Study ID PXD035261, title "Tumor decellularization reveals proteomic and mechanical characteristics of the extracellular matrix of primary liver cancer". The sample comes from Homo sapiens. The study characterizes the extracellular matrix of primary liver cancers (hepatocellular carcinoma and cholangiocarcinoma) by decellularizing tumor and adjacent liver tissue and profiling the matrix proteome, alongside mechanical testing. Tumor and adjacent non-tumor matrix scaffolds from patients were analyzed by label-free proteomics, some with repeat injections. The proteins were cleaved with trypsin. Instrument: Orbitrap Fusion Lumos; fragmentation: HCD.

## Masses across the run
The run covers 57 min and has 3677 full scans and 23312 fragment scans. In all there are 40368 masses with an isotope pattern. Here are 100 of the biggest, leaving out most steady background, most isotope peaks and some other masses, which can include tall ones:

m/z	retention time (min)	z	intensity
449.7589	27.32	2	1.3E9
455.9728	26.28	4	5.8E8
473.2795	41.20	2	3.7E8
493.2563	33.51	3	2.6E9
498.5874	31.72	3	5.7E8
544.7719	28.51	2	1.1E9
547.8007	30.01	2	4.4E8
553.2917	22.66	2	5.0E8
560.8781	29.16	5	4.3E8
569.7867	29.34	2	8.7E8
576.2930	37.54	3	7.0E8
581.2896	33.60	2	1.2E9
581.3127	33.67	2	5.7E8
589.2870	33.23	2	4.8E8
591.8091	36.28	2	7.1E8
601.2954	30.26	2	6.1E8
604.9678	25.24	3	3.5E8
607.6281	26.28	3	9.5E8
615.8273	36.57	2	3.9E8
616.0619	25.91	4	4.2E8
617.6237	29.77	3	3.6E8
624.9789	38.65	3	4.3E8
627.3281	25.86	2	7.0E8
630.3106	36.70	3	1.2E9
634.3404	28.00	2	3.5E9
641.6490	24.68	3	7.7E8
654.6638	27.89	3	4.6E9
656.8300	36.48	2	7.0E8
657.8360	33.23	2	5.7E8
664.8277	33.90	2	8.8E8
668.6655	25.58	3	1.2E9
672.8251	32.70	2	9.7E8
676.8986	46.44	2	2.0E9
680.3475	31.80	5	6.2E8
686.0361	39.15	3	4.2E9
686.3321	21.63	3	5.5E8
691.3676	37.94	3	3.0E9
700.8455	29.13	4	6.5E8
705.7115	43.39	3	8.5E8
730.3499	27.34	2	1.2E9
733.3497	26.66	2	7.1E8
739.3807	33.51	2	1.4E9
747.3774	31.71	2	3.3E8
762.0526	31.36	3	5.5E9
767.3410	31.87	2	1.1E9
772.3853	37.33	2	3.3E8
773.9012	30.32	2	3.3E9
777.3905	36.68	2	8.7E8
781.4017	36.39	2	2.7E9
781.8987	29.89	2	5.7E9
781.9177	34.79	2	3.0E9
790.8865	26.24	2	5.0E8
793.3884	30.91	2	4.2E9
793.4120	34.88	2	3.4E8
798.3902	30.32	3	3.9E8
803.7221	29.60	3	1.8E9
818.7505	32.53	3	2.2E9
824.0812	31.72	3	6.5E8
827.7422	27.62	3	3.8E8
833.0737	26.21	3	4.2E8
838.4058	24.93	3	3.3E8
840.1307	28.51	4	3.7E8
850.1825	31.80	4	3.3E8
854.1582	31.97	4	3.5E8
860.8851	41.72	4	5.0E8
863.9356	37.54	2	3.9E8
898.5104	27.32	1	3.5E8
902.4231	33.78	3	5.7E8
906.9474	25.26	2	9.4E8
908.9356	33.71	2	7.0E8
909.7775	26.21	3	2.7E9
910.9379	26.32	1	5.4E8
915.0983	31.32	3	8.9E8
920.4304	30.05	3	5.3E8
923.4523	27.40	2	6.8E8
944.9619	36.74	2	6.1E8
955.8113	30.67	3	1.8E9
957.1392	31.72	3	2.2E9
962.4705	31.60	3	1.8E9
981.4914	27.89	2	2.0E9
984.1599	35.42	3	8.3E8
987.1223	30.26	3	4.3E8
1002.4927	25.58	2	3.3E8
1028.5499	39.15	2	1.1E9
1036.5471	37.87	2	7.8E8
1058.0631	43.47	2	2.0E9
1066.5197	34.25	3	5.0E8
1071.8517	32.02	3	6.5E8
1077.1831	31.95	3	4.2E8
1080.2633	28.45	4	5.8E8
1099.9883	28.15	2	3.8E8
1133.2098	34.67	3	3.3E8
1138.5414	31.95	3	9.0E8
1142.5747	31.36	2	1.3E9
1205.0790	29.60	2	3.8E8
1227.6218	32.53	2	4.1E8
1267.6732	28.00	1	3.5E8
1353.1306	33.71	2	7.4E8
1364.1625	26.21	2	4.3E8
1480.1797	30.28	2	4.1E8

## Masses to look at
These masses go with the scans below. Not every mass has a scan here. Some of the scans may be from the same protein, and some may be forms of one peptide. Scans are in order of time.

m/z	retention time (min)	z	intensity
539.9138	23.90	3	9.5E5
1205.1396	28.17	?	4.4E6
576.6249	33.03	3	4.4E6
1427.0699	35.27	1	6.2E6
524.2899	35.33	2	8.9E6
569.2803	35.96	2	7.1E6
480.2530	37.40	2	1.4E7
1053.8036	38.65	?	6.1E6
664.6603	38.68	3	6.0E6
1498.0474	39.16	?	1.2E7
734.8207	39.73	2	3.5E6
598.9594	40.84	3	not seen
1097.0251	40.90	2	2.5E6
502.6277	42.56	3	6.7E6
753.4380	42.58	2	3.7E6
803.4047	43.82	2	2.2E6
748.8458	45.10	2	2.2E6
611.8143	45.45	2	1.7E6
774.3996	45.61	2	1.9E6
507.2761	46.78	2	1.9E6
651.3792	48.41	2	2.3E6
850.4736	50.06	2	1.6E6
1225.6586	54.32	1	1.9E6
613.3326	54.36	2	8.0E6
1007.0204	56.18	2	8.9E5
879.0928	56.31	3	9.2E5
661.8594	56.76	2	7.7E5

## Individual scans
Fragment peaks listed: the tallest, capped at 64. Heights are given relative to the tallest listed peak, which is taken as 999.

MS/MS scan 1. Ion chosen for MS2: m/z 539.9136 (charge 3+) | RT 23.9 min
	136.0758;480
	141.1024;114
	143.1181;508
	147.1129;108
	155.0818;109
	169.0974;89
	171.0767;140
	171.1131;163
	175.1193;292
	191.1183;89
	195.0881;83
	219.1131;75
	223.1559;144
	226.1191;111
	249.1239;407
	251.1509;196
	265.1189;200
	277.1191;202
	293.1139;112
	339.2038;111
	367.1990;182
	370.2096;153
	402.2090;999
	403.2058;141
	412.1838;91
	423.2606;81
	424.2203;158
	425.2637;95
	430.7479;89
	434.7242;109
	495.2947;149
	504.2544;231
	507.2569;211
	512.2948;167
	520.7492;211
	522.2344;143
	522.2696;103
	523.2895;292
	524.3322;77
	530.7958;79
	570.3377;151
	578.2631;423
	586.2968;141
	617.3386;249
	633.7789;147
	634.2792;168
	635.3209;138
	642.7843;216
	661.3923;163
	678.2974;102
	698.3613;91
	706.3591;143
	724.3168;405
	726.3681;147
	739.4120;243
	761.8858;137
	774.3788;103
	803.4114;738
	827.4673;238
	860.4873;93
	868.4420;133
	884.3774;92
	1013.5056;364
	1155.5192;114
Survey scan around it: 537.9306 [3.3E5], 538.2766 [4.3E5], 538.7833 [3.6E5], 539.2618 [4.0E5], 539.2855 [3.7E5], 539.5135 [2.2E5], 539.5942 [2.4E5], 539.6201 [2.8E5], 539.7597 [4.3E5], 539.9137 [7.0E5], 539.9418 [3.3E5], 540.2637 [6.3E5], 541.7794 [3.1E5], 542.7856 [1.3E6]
Assignments:
* 175.1193 = y(1) +R
* 403.2058 = y(4) +GNG
* 504.2544 = y(5) +T
* 617.3386 = y(6) +L
* 868.4420 = y(9) +GGH
* 434.7242 = y(9)^2
* 520.7492 = y(11)^2 +GD
* 1155.5192 = y(12) +D
* 578.2631 = y(12)^2
* 642.7843 = y(13)^2 +E
* 724.3168 = y(14)^2 +Y
* 171.1131 = b(2) +AV
* 633.7789 = y(13)-18^2
* 143.1181 = a(2)
* 136.0758 = immonium Y
* 634.2792 = y(13)-18^2 isotope
Matches:
1) AVYEDGDGGHLTGNGR [firm]

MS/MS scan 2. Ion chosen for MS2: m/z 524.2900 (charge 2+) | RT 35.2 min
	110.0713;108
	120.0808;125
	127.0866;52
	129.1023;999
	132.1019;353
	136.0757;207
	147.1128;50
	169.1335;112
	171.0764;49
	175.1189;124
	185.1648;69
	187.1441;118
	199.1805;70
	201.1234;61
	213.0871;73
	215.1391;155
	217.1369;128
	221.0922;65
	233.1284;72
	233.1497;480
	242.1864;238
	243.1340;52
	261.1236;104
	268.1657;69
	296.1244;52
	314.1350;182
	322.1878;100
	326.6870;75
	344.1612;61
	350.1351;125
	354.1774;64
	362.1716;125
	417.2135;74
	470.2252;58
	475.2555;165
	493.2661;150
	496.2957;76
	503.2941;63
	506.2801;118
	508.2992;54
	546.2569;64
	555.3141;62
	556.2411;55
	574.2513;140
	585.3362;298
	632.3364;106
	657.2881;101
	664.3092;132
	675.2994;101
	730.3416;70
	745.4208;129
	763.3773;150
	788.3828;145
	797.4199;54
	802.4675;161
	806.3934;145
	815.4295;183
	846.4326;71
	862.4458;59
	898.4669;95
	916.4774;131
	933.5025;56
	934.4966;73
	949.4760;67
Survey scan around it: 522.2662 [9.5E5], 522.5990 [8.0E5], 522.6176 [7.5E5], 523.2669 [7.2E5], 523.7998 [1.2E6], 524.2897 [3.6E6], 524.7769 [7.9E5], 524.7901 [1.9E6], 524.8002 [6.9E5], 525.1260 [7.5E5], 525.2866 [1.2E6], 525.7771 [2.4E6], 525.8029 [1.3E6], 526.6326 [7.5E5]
Assignments:
* 132.1019 = y(1) +I
* 233.1497 = y(2) +T
* 493.2661 = y(4) +PY
* 806.3934 = y(7) +PDT
* 934.4966 = y(8) +K
* 242.1864 = b(2) +LK
* 555.3141 = b(5) +PDT
* 326.6870 = b(6)^2 +P
* 815.4295 = b(7) +Y
* 916.4774 = b(8) +T
* 215.1391 = y(2)-18
* 475.2555 = y(4)-18
* 788.3828 = y(7)-18
* 797.4199 = b(7)-18
* 898.4669 = b(8)-18
* 296.1244 = PDT-18 internal
* 314.1350 = PDT internal
* 344.1612 = TPY-18 internal
* 362.1716 = TPY internal
* 574.2513 = PDTPY internal
* 675.2994 = PDTPYT internal
* 136.0757 = immonium Y
Matches:
1) LKPDTPYTI [firm]

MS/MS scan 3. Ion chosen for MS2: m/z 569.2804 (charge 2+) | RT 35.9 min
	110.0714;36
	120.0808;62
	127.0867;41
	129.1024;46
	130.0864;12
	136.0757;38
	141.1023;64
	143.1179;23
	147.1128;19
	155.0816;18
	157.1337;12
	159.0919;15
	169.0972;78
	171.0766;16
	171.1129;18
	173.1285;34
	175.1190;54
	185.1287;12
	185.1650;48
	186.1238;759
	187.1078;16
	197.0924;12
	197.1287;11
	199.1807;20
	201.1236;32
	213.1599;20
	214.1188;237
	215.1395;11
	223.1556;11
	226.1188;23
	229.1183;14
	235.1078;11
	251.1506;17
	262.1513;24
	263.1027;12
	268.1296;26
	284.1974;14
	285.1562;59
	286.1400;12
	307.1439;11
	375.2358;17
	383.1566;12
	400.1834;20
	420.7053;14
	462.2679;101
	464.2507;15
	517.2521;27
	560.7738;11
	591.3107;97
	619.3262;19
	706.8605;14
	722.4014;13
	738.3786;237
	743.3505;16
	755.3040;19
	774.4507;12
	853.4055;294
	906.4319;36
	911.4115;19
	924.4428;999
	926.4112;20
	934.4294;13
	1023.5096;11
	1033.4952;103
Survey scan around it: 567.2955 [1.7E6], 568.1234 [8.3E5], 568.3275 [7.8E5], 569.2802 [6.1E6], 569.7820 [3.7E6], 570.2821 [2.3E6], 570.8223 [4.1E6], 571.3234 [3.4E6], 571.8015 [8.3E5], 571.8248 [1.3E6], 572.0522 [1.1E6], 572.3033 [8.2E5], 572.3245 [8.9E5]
Assignments:
* 175.1190 = y(1) +R
* 262.1513 = y(2) +S
* 375.2358 = y(3) +L
* 462.2679 = y(4) +S
* 591.3107 = y(5) +E
* 738.3786 = y(6) +F
* 853.4055 = y(7) +D
* 924.4428 = y(8) +A
* 1023.5096 = y(9) +V
* 214.1188 = b(2) +NV
* 285.1562 = b(3) +A
* 400.1834 = b(4) +D
* 906.4319 = y(8)-18
* 197.0924 = b(2)-17
* 268.1296 = b(3)-17
* 383.1566 = b(4)-17
* 186.1238 = a(2)
* 143.1179 = VA-28 internal
* 171.1129 = VA internal
* 173.1285 = SL-28 internal
* 201.1236 = SL internal
* 235.1078 = DF-28 internal
* 263.1027 = DF internal
* 286.1400 = VAD internal
* 120.0808 = immonium F
Matches:
1) NVADFESLSR [firm]

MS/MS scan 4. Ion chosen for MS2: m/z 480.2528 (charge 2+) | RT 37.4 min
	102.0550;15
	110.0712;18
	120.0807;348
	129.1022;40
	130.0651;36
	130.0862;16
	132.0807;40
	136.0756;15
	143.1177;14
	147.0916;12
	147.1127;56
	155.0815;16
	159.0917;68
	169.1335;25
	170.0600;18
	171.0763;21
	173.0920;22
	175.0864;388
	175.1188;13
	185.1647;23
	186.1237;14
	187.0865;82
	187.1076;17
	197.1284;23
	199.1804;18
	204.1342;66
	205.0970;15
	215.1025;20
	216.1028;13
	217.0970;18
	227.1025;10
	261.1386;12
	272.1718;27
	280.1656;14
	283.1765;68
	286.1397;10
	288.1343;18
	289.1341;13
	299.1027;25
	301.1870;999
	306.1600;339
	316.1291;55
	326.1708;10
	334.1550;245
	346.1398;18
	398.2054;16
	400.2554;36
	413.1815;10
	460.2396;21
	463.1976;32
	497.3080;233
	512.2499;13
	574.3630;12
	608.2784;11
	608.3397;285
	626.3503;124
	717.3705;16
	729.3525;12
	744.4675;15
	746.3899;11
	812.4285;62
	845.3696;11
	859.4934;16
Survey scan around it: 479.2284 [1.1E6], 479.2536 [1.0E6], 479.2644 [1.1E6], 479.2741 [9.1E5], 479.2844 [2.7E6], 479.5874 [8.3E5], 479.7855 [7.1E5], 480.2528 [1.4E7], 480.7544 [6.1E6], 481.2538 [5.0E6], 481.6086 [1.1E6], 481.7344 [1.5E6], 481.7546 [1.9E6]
Assignments:
* 147.1127 = y(1) +K
* 204.1342 = y(2) +G
* 301.1870 = y(3) +P
* 400.2554 = y(4) +V
* 497.3080 = y(5) +P
* 626.3503 = y(6) +E
* 812.4285 = y(7) +W
* 334.1550 = b(2) +FW
* 463.1976 = b(3) +E
* 129.1022 = y(1)-18
* 130.0862 = y(1)-17
* 186.1237 = y(2)-18
* 187.1076 = y(2)-17
* 283.1765 = y(3)-18
* 608.3397 = y(6)-18
* 398.2054 = y(7)-17^2
* 306.1600 = a(2)
* 155.0815 = PG internal
* 169.1335 = PV-28 internal
* 197.1284 = PV internal
* 227.1025 = EP internal
* 288.1343 = WE-28 internal
* 316.1291 = WE internal
* 326.1708 = EPV internal
* 413.1815 = WEP internal
* 512.2499 = WEPV internal
* 102.0550 = immonium E
* 120.0807 = immonium F
* 159.0917 = immonium W
Matches:
1) FWEPVPGK [firm]

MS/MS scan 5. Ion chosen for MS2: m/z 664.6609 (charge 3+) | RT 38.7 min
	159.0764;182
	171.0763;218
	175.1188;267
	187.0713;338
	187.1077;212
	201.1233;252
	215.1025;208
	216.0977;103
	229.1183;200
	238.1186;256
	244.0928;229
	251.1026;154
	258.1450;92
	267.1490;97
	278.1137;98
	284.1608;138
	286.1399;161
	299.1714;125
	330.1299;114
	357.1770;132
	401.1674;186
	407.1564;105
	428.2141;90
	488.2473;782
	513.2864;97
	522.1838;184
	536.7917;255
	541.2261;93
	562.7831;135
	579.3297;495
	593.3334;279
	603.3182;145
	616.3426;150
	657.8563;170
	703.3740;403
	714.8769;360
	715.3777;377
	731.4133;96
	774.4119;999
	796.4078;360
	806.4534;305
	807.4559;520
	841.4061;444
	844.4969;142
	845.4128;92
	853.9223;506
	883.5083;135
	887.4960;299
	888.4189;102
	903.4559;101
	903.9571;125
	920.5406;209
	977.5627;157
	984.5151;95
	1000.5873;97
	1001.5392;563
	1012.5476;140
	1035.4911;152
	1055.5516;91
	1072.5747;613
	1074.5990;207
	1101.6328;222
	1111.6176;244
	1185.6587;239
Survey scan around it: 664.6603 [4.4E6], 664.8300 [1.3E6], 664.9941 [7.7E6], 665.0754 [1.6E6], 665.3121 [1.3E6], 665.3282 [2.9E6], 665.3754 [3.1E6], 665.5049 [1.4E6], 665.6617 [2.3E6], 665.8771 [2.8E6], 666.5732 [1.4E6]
Assignments:
* 175.1188 = y(1) +R
* 488.2473 = y(4) +PSE
* 616.3426 = y(5) +K
* 703.3740 = y(6) +S
* 774.4119 = y(7) +A
* 887.4960 = y(8) +I
* 1001.5392 = y(9) +N
* 1072.5747 = y(10) +A
* 536.7917 = y(10)^2
* 1185.6587 = y(11) +L
* 593.3334 = y(11)^2
* 657.8563 = y(12)^2 +E
* 714.8769 = y(13)^2 +N
* 796.4078 = y(14)^2 +Y
* 853.9223 = y(15)^2 +D
* 903.4559 = y(16)^2 +V
* 187.0713 = b(2) +AD
* 286.1399 = b(3) +V
* 401.1674 = b(4) +D
* 984.5151 = y(9)-17
* 1055.5516 = y(10)-17
* 845.4128 = y(15)-17^2
* 159.0764 = a(2)
* 258.1450 = a(3)
* 187.1077 = DV-28 internal
* 215.1025 = DV internal
* 216.0977 = NE-28 internal
* 244.0928 = NE internal
* 278.1137 = YN internal
* 299.1714 = LAN internal
* 330.1299 = DVD internal
* 357.1770 = NEL internal
* 407.1564 = YNE internal
* 428.2141 = NELA internal
* 522.1838 = DYNE internal
* 715.3777 = y(13)^2 isotope
* 903.9571 = y(16)^2 isotope
Matches:
1) ADVDYNELANIASKPSER [firm]

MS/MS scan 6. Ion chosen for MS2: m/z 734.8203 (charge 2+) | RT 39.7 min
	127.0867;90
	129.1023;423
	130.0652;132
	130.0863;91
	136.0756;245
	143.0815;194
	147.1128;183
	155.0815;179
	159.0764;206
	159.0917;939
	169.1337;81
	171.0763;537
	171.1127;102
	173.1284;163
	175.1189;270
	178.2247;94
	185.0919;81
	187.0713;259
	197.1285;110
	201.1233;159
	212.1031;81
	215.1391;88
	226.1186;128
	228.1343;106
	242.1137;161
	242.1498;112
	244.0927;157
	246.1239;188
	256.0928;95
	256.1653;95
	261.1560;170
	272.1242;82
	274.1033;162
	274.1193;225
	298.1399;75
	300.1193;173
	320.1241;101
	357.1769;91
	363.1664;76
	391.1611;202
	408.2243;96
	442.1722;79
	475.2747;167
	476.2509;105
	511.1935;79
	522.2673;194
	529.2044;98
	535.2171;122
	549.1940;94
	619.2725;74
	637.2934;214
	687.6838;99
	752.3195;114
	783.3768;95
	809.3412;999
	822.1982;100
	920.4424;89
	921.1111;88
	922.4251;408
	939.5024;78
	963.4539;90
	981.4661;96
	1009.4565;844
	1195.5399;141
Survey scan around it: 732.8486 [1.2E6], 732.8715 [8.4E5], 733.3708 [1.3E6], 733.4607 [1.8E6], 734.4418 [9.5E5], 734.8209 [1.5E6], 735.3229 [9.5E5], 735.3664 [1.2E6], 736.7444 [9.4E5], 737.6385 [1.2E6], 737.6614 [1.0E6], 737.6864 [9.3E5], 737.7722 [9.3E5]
Assignments:
* 147.1128 = y(1) +K
* 261.1560 = y(2) +N
* 408.2243 = y(3) +F
* 522.2673 = y(4) +N
* 637.2934 = y(5) +D
* 752.3195 = y(6) +D
* 809.3412 = y(7) +G
* 922.4251 = y(8) +I
* 1009.4565 = y(9) +S
* 1195.5399 = y(10) +W
* 187.0713 = b(2) +DA
* 274.1033 = b(3) +S
* 129.1023 = y(1)-18
* 130.0863 = y(1)-17
* 256.0928 = b(3)-18
* 442.1722 = b(4)-18
* 529.2044 = b(5)-18
* 159.0764 = a(2)
* 171.1127 = IG internal
* 173.1284 = SI-28 internal
* 201.1233 = SI internal
* 246.1239 = SW-28 internal
* 274.1193 = SW internal
* 159.0917 = immonium W
Matches:
1) DASWSIGDDNFNK [firm]

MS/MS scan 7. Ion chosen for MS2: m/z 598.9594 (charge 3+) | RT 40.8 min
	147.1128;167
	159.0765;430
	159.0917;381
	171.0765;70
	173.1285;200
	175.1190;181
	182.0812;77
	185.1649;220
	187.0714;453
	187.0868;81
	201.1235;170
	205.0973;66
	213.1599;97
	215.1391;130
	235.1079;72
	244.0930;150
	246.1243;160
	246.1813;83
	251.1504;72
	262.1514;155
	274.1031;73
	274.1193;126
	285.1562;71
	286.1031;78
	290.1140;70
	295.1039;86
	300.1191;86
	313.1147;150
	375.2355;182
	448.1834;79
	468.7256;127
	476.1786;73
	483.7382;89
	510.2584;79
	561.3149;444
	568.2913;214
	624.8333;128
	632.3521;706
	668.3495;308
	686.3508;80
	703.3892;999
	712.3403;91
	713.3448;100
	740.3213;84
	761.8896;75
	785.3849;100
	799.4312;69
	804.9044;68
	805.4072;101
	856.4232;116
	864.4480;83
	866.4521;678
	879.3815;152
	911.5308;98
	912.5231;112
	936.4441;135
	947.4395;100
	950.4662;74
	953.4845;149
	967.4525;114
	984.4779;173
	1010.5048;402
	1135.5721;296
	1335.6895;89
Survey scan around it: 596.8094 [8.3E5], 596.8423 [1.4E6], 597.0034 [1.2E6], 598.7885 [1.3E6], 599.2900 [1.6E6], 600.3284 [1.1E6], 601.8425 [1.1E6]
Relative to scan 6, the neutral mass is about 326.23 Da heavier. Recurring here: that scan's b(2), b(3) and y(1). Moved by the same mass: that scan's y(7) to 1135.5721 (y(10) here), y(9) to 1335.6895 (y(12) here).
Assignments:
* 147.1128 = y(1) +K
* 246.1813 = y(2) +V
* 173.1285 = y(3)^2 +V
* 1135.5721 = y(10)
* 568.2913 = y(10)^2
* 624.8333 = y(11)^2 +I
* 1335.6895 = y(12) +S
* 668.3495 = y(12)^2
* 804.9044 = y(14)^2 +SW
* 187.0714 = b(2) +DA
* 274.1031 = b(3) +S
* 159.0765 = a(2)
* 159.0917 = immonium W
* 805.4072 = y(14)^2 isotope
Matches:
1) DASWSIGDDNFNKVVK [firm]

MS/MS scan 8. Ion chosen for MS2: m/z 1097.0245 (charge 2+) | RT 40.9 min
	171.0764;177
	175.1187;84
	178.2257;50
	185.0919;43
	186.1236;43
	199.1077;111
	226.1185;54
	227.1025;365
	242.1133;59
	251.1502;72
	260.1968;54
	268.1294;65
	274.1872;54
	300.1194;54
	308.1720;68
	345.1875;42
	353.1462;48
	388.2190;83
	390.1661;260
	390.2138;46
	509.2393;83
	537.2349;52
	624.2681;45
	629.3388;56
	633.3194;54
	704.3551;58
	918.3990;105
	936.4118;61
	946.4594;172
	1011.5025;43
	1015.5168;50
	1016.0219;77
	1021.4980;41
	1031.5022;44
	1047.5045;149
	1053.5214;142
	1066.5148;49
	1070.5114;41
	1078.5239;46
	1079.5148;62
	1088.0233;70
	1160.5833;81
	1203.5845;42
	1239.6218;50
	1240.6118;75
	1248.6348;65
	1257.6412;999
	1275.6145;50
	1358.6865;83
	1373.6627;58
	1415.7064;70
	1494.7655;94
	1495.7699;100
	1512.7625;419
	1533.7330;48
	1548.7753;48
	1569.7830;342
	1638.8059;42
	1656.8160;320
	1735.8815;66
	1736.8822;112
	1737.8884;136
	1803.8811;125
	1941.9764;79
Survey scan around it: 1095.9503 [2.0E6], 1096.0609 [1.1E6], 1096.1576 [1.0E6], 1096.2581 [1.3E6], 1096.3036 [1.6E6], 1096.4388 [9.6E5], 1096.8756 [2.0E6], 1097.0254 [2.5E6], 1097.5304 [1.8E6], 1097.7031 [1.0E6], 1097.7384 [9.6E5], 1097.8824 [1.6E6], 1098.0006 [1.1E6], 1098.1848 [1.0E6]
Assignments:
* 175.1187 = y(1) +R
* 274.1872 = y(2) +V
* 633.3194 = y(5) +TEE
* 704.3551 = y(6) +A
* 946.4594 = y(9) +GNA
* 1047.5045 = y(10) +T
* 1160.5833 = y(11) +L
* 1257.6412 = y(12) +P
* 1358.6865 = y(13) +T
* 1415.7064 = y(14) +G
* 1512.7625 = y(15) +P
* 1569.7830 = y(16) +G
* 1656.8160 = y(17) +S
* 1803.8811 = y(18) +F
* 227.1025 = b(2) +PE
* 390.1661 = b(3) +Y
* 537.2349 = b(4) +F
* 624.2681 = b(5) +S
* 936.4118 = b(9)
* 1239.6218 = y(12)-18
* 1240.6118 = y(12)-17
* 1494.7655 = y(15)-18
* 1638.8059 = y(17)-18
* 918.3990 = b(9)-18
* 199.1077 = a(2)
* 509.2393 = a(4)
* 1088.0233 = parent-18^2
* 242.1133 = SGP internal
* 1495.7699 = y(15)-18 isotope
Matches:
1) PEYFSGPGTPLTGNAATEEVR [firm]

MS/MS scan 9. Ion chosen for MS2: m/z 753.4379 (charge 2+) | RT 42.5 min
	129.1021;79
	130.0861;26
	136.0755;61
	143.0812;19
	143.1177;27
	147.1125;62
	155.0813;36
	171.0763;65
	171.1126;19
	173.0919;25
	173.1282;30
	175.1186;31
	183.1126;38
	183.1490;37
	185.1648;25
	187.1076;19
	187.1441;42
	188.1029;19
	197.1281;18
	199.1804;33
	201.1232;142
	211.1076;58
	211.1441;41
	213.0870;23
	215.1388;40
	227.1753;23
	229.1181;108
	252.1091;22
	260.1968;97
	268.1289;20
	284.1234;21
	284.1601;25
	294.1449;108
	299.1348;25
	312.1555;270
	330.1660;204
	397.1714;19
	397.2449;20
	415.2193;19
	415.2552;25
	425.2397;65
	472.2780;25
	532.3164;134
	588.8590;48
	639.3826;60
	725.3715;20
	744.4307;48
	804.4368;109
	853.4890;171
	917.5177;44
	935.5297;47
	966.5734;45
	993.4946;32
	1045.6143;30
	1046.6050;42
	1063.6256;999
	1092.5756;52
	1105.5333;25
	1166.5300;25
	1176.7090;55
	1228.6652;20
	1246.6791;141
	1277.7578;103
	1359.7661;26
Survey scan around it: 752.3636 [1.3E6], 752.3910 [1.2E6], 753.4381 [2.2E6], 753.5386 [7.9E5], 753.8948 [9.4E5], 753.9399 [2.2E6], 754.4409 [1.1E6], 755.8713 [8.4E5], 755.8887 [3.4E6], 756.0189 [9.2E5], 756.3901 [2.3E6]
Assignments:
* 147.1125 = y(1) +K
* 260.1968 = y(2) +L
* 853.4890 = y(7)
* 966.5734 = y(8) +L
* 1063.6256 = y(9) +P
* 532.3164 = y(9)^2
* 1176.7090 = y(10) +L
* 588.8590 = y(10)^2
* 1277.7578 = y(11) +T
* 639.3826 = y(11)^2
* 229.1181 = b(2) +EV
* 330.1660 = b(3) +T
* 1246.6791 = b(11)
* 1359.7661 = b(12) +L
* 129.1021 = y(1)-18
* 130.0861 = y(1)-17
* 1045.6143 = y(9)-18
* 1046.6050 = y(9)-17
* 211.1076 = b(2)-18
* 312.1555 = b(3)-18
* 425.2397 = b(4)-18
* 1228.6652 = b(11)-18
* 201.1232 = a(2)
* 744.4307 = parent-18^2
* 183.1490 = LP-28 internal
* 187.1441 = TL-28 internal
* 197.1281 = TL-18 internal
* 211.1441 = LP internal
* 215.1388 = TL internal
Matches:
1) EVTLPLPRPQDLK [firm]

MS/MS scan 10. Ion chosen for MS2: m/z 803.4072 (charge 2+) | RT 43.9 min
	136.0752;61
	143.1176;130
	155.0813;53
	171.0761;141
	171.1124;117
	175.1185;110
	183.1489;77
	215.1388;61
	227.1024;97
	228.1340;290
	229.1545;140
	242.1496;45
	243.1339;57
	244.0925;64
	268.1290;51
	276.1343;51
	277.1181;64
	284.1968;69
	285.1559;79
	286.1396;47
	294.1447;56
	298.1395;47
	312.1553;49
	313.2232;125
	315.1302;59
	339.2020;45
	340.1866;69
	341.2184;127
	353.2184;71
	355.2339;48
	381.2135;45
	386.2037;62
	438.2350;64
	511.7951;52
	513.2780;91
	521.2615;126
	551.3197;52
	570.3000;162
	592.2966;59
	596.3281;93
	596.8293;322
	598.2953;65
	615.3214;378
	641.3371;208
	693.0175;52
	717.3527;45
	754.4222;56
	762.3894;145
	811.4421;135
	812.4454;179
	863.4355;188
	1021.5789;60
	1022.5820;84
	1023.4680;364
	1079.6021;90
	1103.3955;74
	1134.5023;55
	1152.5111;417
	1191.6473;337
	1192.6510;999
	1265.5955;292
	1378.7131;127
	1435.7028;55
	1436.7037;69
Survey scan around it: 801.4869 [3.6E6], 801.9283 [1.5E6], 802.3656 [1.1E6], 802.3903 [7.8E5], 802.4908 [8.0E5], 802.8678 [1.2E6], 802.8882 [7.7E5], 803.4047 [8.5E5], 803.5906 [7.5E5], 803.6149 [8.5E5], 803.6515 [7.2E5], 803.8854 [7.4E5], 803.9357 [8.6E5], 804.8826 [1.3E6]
Assignments:
* 175.1185 = y(1) +R
* 615.3214 = y(6)
* 762.3894 = y(7) +F
* 863.4355 = y(8) +T
* 1023.4680 = y(9) +C(cam)
* 1152.5111 = y(10) +E
* 1265.5955 = y(11) +L
* 1435.7028 = y(13) +GL
* 171.1124 = b(2) +AV
* 228.1340 = b(3) +G
* 341.2184 = b(4) +L
* 598.2953 = y(6)-17
* 1134.5023 = y(10)-18
* 143.1176 = a(2)
* 313.2232 = a(4)
* 284.1968 = GLL internal
* 1436.7037 = y(13) isotope
Matches:
1) AVGLLEC(cam)TFPNTGAR [firm]

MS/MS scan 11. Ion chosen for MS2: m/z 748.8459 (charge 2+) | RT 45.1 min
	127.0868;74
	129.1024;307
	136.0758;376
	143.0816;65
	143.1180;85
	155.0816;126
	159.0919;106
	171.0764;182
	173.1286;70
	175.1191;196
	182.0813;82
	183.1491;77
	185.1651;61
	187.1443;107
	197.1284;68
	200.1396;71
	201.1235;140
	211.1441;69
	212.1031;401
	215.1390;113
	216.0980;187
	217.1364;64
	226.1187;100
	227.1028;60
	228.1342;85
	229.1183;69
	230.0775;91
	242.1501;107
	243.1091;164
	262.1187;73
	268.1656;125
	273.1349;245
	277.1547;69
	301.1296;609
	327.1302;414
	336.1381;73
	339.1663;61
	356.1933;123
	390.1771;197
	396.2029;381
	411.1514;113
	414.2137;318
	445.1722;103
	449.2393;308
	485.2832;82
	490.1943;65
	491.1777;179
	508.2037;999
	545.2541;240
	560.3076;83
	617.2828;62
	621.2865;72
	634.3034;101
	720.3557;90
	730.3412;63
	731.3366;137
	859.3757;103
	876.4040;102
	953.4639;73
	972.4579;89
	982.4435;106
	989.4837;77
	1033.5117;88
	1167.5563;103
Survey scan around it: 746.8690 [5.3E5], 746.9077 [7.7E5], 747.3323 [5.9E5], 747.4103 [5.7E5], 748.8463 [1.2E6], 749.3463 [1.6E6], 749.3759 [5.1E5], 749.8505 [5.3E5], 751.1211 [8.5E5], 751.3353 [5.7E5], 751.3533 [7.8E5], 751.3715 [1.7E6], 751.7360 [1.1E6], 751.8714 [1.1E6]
Assignments:
* 182.0813 = y(1) +Y
* 411.1514 = y(3) +ND
* 508.2037 = y(4) +P
* 621.2865 = y(5) +I
* 262.1187 = b(2) +FN
* 390.1771 = b(3) +Q
* 634.3034 = b(5) +ML
* 876.4040 = b(7) +NQ
* 989.4837 = b(8) +I
* 490.1943 = y(4)-18
* 491.1777 = y(4)-17
* 731.3366 = y(6)-18
* 730.3412 = b(6)-18
* 859.3757 = b(7)-17
* 972.4579 = b(8)-17
* 327.1302 = PND internal
* 356.1933 = LNQ internal
* 136.0758 = immonium Y
Matches:
1) FNQMLNQIPNDY [firm]

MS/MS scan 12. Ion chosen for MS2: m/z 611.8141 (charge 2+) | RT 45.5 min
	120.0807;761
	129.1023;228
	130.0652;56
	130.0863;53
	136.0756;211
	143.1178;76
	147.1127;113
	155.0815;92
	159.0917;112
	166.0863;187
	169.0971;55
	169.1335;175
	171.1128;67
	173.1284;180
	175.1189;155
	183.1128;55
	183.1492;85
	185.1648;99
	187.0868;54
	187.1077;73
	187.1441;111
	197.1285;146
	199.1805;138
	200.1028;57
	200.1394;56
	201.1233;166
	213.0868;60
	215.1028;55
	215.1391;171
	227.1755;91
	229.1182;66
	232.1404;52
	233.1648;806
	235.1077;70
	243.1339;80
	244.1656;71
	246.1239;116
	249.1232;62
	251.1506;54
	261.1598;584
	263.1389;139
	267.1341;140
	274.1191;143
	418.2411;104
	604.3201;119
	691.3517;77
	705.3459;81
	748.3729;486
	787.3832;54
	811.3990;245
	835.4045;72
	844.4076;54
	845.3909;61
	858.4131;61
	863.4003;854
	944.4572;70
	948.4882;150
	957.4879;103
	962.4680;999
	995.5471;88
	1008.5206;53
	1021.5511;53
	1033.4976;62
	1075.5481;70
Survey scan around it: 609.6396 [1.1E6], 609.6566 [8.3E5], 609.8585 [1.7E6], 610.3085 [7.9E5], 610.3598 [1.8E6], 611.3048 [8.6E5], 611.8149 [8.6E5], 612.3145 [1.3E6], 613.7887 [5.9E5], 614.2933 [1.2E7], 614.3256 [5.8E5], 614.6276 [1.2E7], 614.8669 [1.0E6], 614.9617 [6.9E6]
Assignments:
* 175.1189 = y(1) +R
* 232.1404 = y(2) +G
* 418.2411 = y(4) +SV
* 604.3201 = y(5) +W
* 691.3517 = y(6) +S
* 748.3729 = y(7) +G
* 863.4003 = y(8) +D
* 962.4680 = y(9) +V
* 1075.5481 = y(10) +L
* 261.1598 = b(2) +FL
* 845.3909 = y(8)-18
* 944.4572 = y(9)-18
* 787.3832 = b(7)-18
* 233.1648 = a(2)
* 169.0971 = SV-18 internal
* 187.1077 = SV internal
* 215.1028 = VD internal
* 246.1239 = SW-28 internal
* 274.1191 = SW internal
* 120.0807 = immonium F
* 159.0917 = immonium W
Matches:
1) FLVDGSWSVGR [firm]

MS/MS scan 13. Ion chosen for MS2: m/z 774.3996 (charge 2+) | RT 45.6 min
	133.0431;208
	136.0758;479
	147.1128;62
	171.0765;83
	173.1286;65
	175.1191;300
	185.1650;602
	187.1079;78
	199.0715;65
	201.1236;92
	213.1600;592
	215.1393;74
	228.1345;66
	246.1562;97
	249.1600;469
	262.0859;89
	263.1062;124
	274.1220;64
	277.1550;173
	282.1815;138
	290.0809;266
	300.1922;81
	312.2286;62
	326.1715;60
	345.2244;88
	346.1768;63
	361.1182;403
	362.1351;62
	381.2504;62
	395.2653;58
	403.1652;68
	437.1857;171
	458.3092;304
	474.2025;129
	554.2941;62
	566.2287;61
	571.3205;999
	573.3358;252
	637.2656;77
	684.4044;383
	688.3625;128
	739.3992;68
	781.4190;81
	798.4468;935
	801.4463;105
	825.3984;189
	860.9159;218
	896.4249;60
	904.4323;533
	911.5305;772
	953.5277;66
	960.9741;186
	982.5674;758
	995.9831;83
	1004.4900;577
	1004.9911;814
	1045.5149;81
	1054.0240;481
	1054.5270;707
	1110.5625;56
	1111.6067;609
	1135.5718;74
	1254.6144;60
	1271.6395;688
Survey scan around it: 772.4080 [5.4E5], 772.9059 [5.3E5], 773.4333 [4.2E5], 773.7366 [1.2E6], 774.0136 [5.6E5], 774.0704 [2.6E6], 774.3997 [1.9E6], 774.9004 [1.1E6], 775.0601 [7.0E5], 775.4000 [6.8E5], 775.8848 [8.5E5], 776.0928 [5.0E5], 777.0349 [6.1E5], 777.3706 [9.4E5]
Assignments:
* 175.1191 = y(1) +R
* 246.1562 = y(2) +A
* 345.2244 = y(3) +V
* 571.3205 = y(5) +PE
* 684.4044 = y(6) +L
* 798.4468 = y(7) +N
* 911.5305 = y(8) +L
* 982.5674 = y(9) +A
* 1111.6067 = y(10) +E
* 1271.6395 = y(11) +C(cam)
* 277.1550 = b(2) +YL
* 437.1857 = b(3) +C(cam)
* 566.2287 = b(4) +E
* 637.2656 = b(5) +A
* 554.2941 = y(5)-17
* 781.4190 = y(7)-17
* 1254.6144 = y(11)-17
* 249.1600 = a(2)
* 228.1345 = LN internal
* 262.0859 = C(cam)E-28 internal
* 274.1220 = LC(cam) internal
* 290.0809 = C(cam)E internal
* 326.1715 = PEV internal
* 361.1182 = C(cam)EA internal
* 403.1652 = LC(cam)E internal
* 474.2025 = LC(cam)EA internal
* 133.0431 = immonium C(cam)
* 136.0758 = immonium Y
Matches:
1) YLC(cam)EALNLPEVAR [firm]

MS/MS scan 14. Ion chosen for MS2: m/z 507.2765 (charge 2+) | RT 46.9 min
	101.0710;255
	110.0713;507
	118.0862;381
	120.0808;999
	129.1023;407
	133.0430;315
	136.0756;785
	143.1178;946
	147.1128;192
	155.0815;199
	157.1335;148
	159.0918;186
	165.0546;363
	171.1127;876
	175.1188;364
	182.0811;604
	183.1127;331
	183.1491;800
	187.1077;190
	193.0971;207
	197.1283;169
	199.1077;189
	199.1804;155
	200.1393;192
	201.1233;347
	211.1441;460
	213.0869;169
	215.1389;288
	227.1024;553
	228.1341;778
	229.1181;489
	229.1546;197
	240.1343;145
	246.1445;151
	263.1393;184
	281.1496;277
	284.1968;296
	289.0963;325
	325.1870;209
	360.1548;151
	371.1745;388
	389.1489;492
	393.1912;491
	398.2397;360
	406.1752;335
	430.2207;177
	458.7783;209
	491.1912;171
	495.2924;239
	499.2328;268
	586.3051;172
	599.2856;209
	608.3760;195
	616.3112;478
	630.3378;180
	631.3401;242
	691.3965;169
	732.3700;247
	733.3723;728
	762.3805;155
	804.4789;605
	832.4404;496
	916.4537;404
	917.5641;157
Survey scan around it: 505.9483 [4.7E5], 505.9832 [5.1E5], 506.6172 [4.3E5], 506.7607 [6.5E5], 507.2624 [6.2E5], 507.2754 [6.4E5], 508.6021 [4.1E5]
Assignments:
* 118.0862 = y(1) +V
* 246.1445 = y(2) +Q
* 406.1752 = y(3) +C(cam)
* 616.3112 = y(5) +PL
* 171.1127 = b(2) +AV
* 284.1968 = b(3) +L
* 398.2397 = b(4) +N
* 495.2924 = b(5) +P
* 608.3760 = b(6) +L
* 228.1341 = y(2)-18
* 229.1181 = y(2)-17
* 389.1489 = y(3)-17
* 599.2856 = y(5)-17
* 143.1178 = a(2)
* 325.1870 = LNP internal
* 371.1745 = PLC(cam) internal
* 499.2328 = PLC(cam)Q internal
* 101.0710 = immonium Q
* 133.0430 = immonium C(cam)
Matches:
1) AVLNPLC(cam)QV [firm]

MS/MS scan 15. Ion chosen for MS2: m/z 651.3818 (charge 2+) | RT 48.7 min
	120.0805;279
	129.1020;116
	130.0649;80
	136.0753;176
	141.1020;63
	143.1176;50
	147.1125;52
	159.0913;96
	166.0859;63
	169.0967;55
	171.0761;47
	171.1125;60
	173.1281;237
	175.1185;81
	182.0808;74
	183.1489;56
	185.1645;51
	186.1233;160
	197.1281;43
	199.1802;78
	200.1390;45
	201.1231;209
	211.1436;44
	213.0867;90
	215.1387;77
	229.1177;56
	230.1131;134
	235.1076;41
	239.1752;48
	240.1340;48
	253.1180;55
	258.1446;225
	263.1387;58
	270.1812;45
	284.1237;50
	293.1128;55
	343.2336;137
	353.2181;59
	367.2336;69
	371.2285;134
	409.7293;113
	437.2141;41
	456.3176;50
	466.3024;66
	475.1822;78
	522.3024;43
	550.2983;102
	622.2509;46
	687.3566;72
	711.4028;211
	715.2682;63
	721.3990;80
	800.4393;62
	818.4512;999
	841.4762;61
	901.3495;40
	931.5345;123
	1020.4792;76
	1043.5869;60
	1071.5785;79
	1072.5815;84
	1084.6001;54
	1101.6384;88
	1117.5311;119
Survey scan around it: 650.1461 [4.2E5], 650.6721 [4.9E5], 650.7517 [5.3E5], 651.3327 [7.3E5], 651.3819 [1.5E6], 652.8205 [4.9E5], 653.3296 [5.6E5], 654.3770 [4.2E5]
Assignments:
* 721.3990 = y(6)
* 818.4512 = y(7) +P
* 409.7293 = y(7)^2
* 931.5345 = y(8) +L
* 1101.6384 = y(10) +GL
* 201.1231 = b(2) +TV
* 258.1446 = b(3) +G
* 371.2285 = b(4) +L
* 240.1340 = b(3)-18
* 353.2181 = b(4)-18
* 466.3024 = b(5)-18
* 173.1281 = a(2)
* 343.2336 = a(4)
* 270.1812 = VGL internal
* 437.2141 = PPQN internal
* 550.2983 = PPQNI internal
* 687.3566 = PPQNIH internal
Matches:
1) TVGLLPPQNIHI [good]

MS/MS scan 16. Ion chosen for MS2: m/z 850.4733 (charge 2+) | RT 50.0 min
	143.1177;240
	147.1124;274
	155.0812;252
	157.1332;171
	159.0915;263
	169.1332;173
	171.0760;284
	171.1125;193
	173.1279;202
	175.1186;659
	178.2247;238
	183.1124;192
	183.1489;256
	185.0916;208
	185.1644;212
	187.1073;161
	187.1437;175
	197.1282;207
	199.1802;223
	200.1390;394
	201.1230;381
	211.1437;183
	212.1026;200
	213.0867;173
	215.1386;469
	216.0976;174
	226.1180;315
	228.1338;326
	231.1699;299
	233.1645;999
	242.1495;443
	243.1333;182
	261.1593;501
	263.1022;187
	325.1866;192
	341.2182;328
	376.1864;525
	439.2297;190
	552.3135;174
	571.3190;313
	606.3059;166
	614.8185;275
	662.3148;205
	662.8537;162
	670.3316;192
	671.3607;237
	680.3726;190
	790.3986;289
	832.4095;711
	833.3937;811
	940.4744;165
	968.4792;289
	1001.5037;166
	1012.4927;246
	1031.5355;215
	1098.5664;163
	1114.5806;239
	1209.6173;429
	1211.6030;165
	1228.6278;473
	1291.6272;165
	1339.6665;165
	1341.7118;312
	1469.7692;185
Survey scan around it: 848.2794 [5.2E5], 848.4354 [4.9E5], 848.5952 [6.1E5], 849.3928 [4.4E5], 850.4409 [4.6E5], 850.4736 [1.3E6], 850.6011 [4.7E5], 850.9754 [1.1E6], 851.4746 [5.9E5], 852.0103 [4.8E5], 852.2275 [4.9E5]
Assignments:
* 231.1699 = y(2) +VL
* 261.1593 = b(2) +IF
* 376.1864 = b(3) +D
* 662.3148 = b(6) +ANT
* 1001.5037 = b(9) +KPN
* 1114.5806 = b(10) +L
* 1228.6278 = b(11) +N
* 614.8185 = b(11)^2
* 1341.7118 = b(12) +L
* 671.3607 = b(12)^2
* 1469.7692 = b(13) +Q
* 341.2182 = y(3)-18
* 1211.6030 = b(11)-17
* 606.3059 = b(11)-17^2
* 662.8537 = b(12)-17^2
* 233.1645 = a(2)
* 325.1866 = PNL internal
* 439.2297 = PNLN internal
* 552.3135 = PNLNL internal
* 680.3726 = PNLNLQ internal
Matches:
1) IFDANTKPNLNLQVL [firm]

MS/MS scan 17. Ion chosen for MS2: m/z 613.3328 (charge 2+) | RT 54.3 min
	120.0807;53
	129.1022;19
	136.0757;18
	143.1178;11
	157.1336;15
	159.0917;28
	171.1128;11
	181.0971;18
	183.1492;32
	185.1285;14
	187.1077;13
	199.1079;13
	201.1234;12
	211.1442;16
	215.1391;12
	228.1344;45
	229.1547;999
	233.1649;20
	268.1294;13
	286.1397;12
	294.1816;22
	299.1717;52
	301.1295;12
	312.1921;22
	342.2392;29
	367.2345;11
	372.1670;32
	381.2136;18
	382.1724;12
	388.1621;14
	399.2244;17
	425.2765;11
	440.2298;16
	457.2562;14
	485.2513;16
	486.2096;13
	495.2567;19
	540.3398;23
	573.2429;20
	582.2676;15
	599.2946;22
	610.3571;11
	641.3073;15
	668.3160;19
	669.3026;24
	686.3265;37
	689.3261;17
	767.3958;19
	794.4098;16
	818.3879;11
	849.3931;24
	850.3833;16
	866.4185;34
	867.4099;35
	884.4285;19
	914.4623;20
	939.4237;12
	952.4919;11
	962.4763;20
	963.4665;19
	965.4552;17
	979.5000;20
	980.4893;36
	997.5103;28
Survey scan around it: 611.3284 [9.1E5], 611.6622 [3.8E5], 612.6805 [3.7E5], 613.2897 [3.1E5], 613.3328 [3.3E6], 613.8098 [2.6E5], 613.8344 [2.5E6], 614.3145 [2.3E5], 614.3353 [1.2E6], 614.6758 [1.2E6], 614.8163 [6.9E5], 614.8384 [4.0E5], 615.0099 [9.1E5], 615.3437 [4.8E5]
Assignments:
* 229.1547 = y(2) +PI
* 342.2392 = y(3) +L
* 540.3398 = y(5) +PT
* 228.1344 = b(2) +IN
* 299.1717 = b(3) +A
* 485.2513 = b(4) +W
* 599.2946 = b(5) +N
* 686.3265 = b(6) +S
* 884.4285 = b(8) +PT
* 997.5103 = b(9) +L
* 211.1442 = y(2)-18
* 425.2765 = y(4)-18
* 582.2676 = b(5)-17
* 668.3160 = b(6)-18
* 669.3026 = b(6)-17
* 866.4185 = b(8)-18
* 979.5000 = b(9)-18
* 980.4893 = b(9)-17
* 457.2562 = a(4)
* 171.1128 = PT-28 internal
* 181.0971 = PT-18 internal
* 199.1079 = PT internal
* 215.1391 = TL internal
* 268.1294 = SPT-18 internal
* 286.1397 = SPT internal
* 294.1816 = PTL-18 internal
* 301.1295 = WN internal
* 312.1921 = PTL internal
* 372.1670 = NAW internal
* 388.1621 = WNS internal
* 399.2244 = SPTL internal
* 486.2096 = NAWN internal
* 159.0917 = immonium W
Matches:
1) INAWNSPTLPI [firm]

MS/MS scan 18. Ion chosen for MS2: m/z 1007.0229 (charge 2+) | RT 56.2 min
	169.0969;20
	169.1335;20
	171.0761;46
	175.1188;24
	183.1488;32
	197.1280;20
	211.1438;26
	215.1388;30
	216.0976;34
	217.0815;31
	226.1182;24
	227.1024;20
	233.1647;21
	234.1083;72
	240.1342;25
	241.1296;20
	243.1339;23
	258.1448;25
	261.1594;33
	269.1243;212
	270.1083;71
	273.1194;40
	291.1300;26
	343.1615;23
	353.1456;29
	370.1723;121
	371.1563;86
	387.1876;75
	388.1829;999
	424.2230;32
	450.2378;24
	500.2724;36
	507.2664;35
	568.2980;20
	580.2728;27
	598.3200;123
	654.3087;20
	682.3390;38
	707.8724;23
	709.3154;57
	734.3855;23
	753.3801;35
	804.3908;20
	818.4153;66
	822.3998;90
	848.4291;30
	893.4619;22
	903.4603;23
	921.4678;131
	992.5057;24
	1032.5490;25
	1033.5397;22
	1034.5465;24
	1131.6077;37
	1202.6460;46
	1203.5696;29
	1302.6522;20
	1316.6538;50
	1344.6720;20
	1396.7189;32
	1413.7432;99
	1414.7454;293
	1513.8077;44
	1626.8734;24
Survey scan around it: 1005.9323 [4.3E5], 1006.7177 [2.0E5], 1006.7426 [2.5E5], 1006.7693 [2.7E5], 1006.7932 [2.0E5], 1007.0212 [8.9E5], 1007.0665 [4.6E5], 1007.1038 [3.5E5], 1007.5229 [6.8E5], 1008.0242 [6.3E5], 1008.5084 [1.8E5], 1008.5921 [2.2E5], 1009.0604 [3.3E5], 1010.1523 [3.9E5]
Assignments:
* 234.1083 = y(2) +NT
* 291.1300 = y(3) +G
* 388.1829 = y(4) +P
* 598.3200 = y(6) +PI
* 261.1594 = b(2) +LF
* 424.2230 = b(3) +Y
* 734.3855 = b(7)
* 848.4291 = b(9) +GG
* 1203.5696 = b(12) +PEE
* 1316.6538 = b(13) +L
* 216.0976 = y(2)-18
* 217.0815 = y(2)-17
* 273.1194 = y(3)-18
* 370.1723 = y(4)-18
* 371.1563 = y(4)-17
* 233.1647 = a(2)
* 169.0969 = AP internal
* 169.1335 = VP-28 internal
* 183.1488 = PI-28 internal
* 197.1280 = VP internal
* 211.1438 = PI internal
* 215.1388 = EL-28 internal
* 227.1024 = PE internal
* 240.1342 = APA internal
* 243.1339 = EL internal
* 269.1243 = PGN internal
* 568.2980 = PEELV internal
Matches:
1) LFYAPAAGGPEELVPIPGNT [firm]

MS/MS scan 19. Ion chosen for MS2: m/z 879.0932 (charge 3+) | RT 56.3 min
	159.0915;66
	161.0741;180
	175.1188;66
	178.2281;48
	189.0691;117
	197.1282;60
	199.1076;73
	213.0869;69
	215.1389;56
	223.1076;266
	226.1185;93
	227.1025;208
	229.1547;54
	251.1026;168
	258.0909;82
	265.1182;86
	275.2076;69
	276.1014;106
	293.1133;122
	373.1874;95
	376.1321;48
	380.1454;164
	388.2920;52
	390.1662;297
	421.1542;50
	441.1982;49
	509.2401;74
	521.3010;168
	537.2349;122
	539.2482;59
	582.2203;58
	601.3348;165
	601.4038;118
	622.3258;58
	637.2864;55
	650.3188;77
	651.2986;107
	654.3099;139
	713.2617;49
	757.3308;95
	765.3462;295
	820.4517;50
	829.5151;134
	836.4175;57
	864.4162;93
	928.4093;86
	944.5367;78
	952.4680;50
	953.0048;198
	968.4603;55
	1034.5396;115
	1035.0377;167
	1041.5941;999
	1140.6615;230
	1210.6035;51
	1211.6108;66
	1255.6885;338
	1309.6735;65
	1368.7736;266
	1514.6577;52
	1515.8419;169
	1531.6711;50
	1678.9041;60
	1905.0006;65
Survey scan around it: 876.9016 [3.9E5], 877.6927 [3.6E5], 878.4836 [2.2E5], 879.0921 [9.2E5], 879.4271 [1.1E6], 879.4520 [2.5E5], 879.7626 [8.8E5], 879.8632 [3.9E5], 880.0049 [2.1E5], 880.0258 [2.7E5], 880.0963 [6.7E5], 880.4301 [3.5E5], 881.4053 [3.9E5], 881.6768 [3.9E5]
Assignments:
* 275.2076 = y(2) +KK
* 388.2920 = y(3) +I
* 601.4038 = y(5) +NV
* 829.5151 = y(7) +LD
* 944.5367 = y(8) +D
* 1041.5941 = y(9) +P
* 521.3010 = y(9)^2
* 1140.6615 = y(10) +V
* 1255.6885 = y(11) +D
* 1368.7736 = y(12) +L
* 1515.8419 = y(13) +F
* 1678.9041 = y(14) +Y
* 1905.0006 = y(16) +PE
* 953.0048 = y(16)^2
* 1034.5396 = y(17)^2 +Y
* 189.0691 = b(2) +GM
* 276.1014 = b(3) +S
* 258.0909 = b(3)-18
* 421.1542 = b(4)-18
* 713.2617 = b(6)-18
* 161.0741 = a(2)
* 197.1282 = VP internal
* 199.1076 = PE-28 internal
* 213.0869 = PD internal
* 223.1076 = SY-28 internal
* 227.1025 = PE internal
* 251.1026 = SY internal
* 265.1182 = YE-28 internal
* 293.1133 = YE internal
* 380.1454 = SYE internal
* 390.1662 = EYP internal
* 441.1982 = PDLD internal
* 537.2349 = PEYF internal
* 539.2482 = YFLD internal
* 650.3188 = PEYFL internal
* 654.3099 = PDLDNV internal
* 765.3462 = PEYFLD internal
* 1035.0377 = y(17)^2 isotope
Matches:
1) GMSYEYPEYFLDVPDLDNVIKK [firm]

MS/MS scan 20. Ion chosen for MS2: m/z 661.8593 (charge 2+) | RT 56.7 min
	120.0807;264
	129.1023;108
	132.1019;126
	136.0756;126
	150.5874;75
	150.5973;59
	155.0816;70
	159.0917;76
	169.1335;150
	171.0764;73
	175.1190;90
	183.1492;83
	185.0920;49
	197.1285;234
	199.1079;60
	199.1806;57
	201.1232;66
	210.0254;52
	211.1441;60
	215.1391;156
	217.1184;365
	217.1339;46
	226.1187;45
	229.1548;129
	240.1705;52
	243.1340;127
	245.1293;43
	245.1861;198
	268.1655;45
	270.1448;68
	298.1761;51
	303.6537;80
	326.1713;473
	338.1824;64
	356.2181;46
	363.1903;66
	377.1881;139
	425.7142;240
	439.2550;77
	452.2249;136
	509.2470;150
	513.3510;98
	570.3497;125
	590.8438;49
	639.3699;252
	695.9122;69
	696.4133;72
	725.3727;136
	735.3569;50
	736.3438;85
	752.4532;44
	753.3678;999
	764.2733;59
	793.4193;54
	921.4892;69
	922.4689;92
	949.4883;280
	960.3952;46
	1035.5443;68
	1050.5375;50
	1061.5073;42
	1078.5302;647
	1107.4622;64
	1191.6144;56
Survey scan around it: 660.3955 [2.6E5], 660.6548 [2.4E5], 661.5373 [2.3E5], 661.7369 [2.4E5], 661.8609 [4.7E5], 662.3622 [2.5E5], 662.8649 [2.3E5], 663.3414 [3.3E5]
Assignments:
* 132.1019 = y(1) +L
* 245.1861 = y(2) +L
* 570.3497 = y(5) +PVE
* 452.2249 = b(4)
* 509.2470 = b(5) +G
* 303.6537 = b(6)^2 +P
* 753.3678 = b(7) +F
* 377.1881 = b(7)^2
* 425.7142 = b(8)^2 +P
* 949.4883 = b(9) +V
* 1078.5302 = b(10) +E
* 1191.6144 = b(11) +L
* 356.2181 = y(3)-18
* 735.3569 = b(7)-18
* 736.3438 = b(7)-17
* 1061.5073 = b(10)-17
* 725.3727 = a(7)
* 921.4892 = a(9)
* 1050.5375 = a(10)
* 155.0816 = GP internal
* 169.1335 = PV-28 internal
* 197.1285 = PV internal
* 215.1391 = EL-28 internal
* 217.1339 = PF-28 internal
* 243.1340 = EL internal
* 245.1293 = PF internal
* 268.1655 = IGP internal
* 326.1713 = PVE internal
* 439.2550 = PVEL internal
* 120.0807 = immonium F
Matches:
1) HSNIGPFPVELL [firm]

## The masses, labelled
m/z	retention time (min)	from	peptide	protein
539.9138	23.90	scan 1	AVYEDGDGGHLTGNGR	COL12A1
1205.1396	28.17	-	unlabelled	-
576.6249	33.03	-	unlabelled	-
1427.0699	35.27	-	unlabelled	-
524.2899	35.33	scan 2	LKPDTPYTI	COL12A1
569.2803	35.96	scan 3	NVADFESLSR	COL12A1
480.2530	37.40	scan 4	FWEPVPGK	COL12A1
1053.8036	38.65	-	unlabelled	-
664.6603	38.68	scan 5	ADVDYNELANIASKPSER	COL12A1
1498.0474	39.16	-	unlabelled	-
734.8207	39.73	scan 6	DASWSIGDDNFNK	COL12A1
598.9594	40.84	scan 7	DASWSIGDDNFNKVVK	COL12A1
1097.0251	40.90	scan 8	PEYFSGPGTPLTGNAATEEVR	COL12A1
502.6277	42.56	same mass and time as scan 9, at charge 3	EVTLPLPRPQDLK	COL12A1
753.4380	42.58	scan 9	EVTLPLPRPQDLK	COL12A1
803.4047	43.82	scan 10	AVGLLEC(cam)TFPNTGAR	SEC23A
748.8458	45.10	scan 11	FNQMLNQIPNDY	COL12A1
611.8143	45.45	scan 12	FLVDGSWSVGR	COL12A1
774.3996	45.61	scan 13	YLC(cam)EALNLPEVAR	UGDH
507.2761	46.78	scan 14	AVLNPLC(cam)QV	SEC23A (or a close relative)
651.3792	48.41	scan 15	TVGLLPPQNIHI	COL12A1
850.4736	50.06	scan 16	IFDANTKPNLNLQVL	UGDH
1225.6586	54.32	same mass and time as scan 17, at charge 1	INAWNSPTLPI	UGDH
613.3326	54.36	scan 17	INAWNSPTLPI	UGDH
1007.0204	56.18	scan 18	LFYAPAAGGPEELVPIPGNT	COL12A1
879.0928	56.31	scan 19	GMSYEYPEYFLDVPDLDNVIKK	HSD17B12
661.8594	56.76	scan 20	HSNIGPFPVELL	BPI

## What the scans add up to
- Scans 1, 2, 3, 4, 5, 6, 7, 8, 9, 11, 12, 15 and 18: 13 peptides of Collagen alpha-1(XII) chain (COL12A1, Q99715). These scans cover residues 143-153, 794-814, 1357-1366, 1561-1573, 1585-1592, 1813-1821, 1876-1895, 2097-2124, 2329-2344, 2461-2478 and 2923-2934 of its 3063 residues.
- Scans 10 and 14: 2 peptides of Protein transport protein Sec23A (SEC23A, Q15436). These scans cover residues 68-76 and 271-285 of its 765 residues. 1 of the peptides could also come from a close relative.
- Scans 13, 16 and 17: 3 peptides of UDP-glucose 6-dehydrogenase (UGDH, O60701). These scans cover residues 42-52, 143-157 and 286-298 of its 494 residues.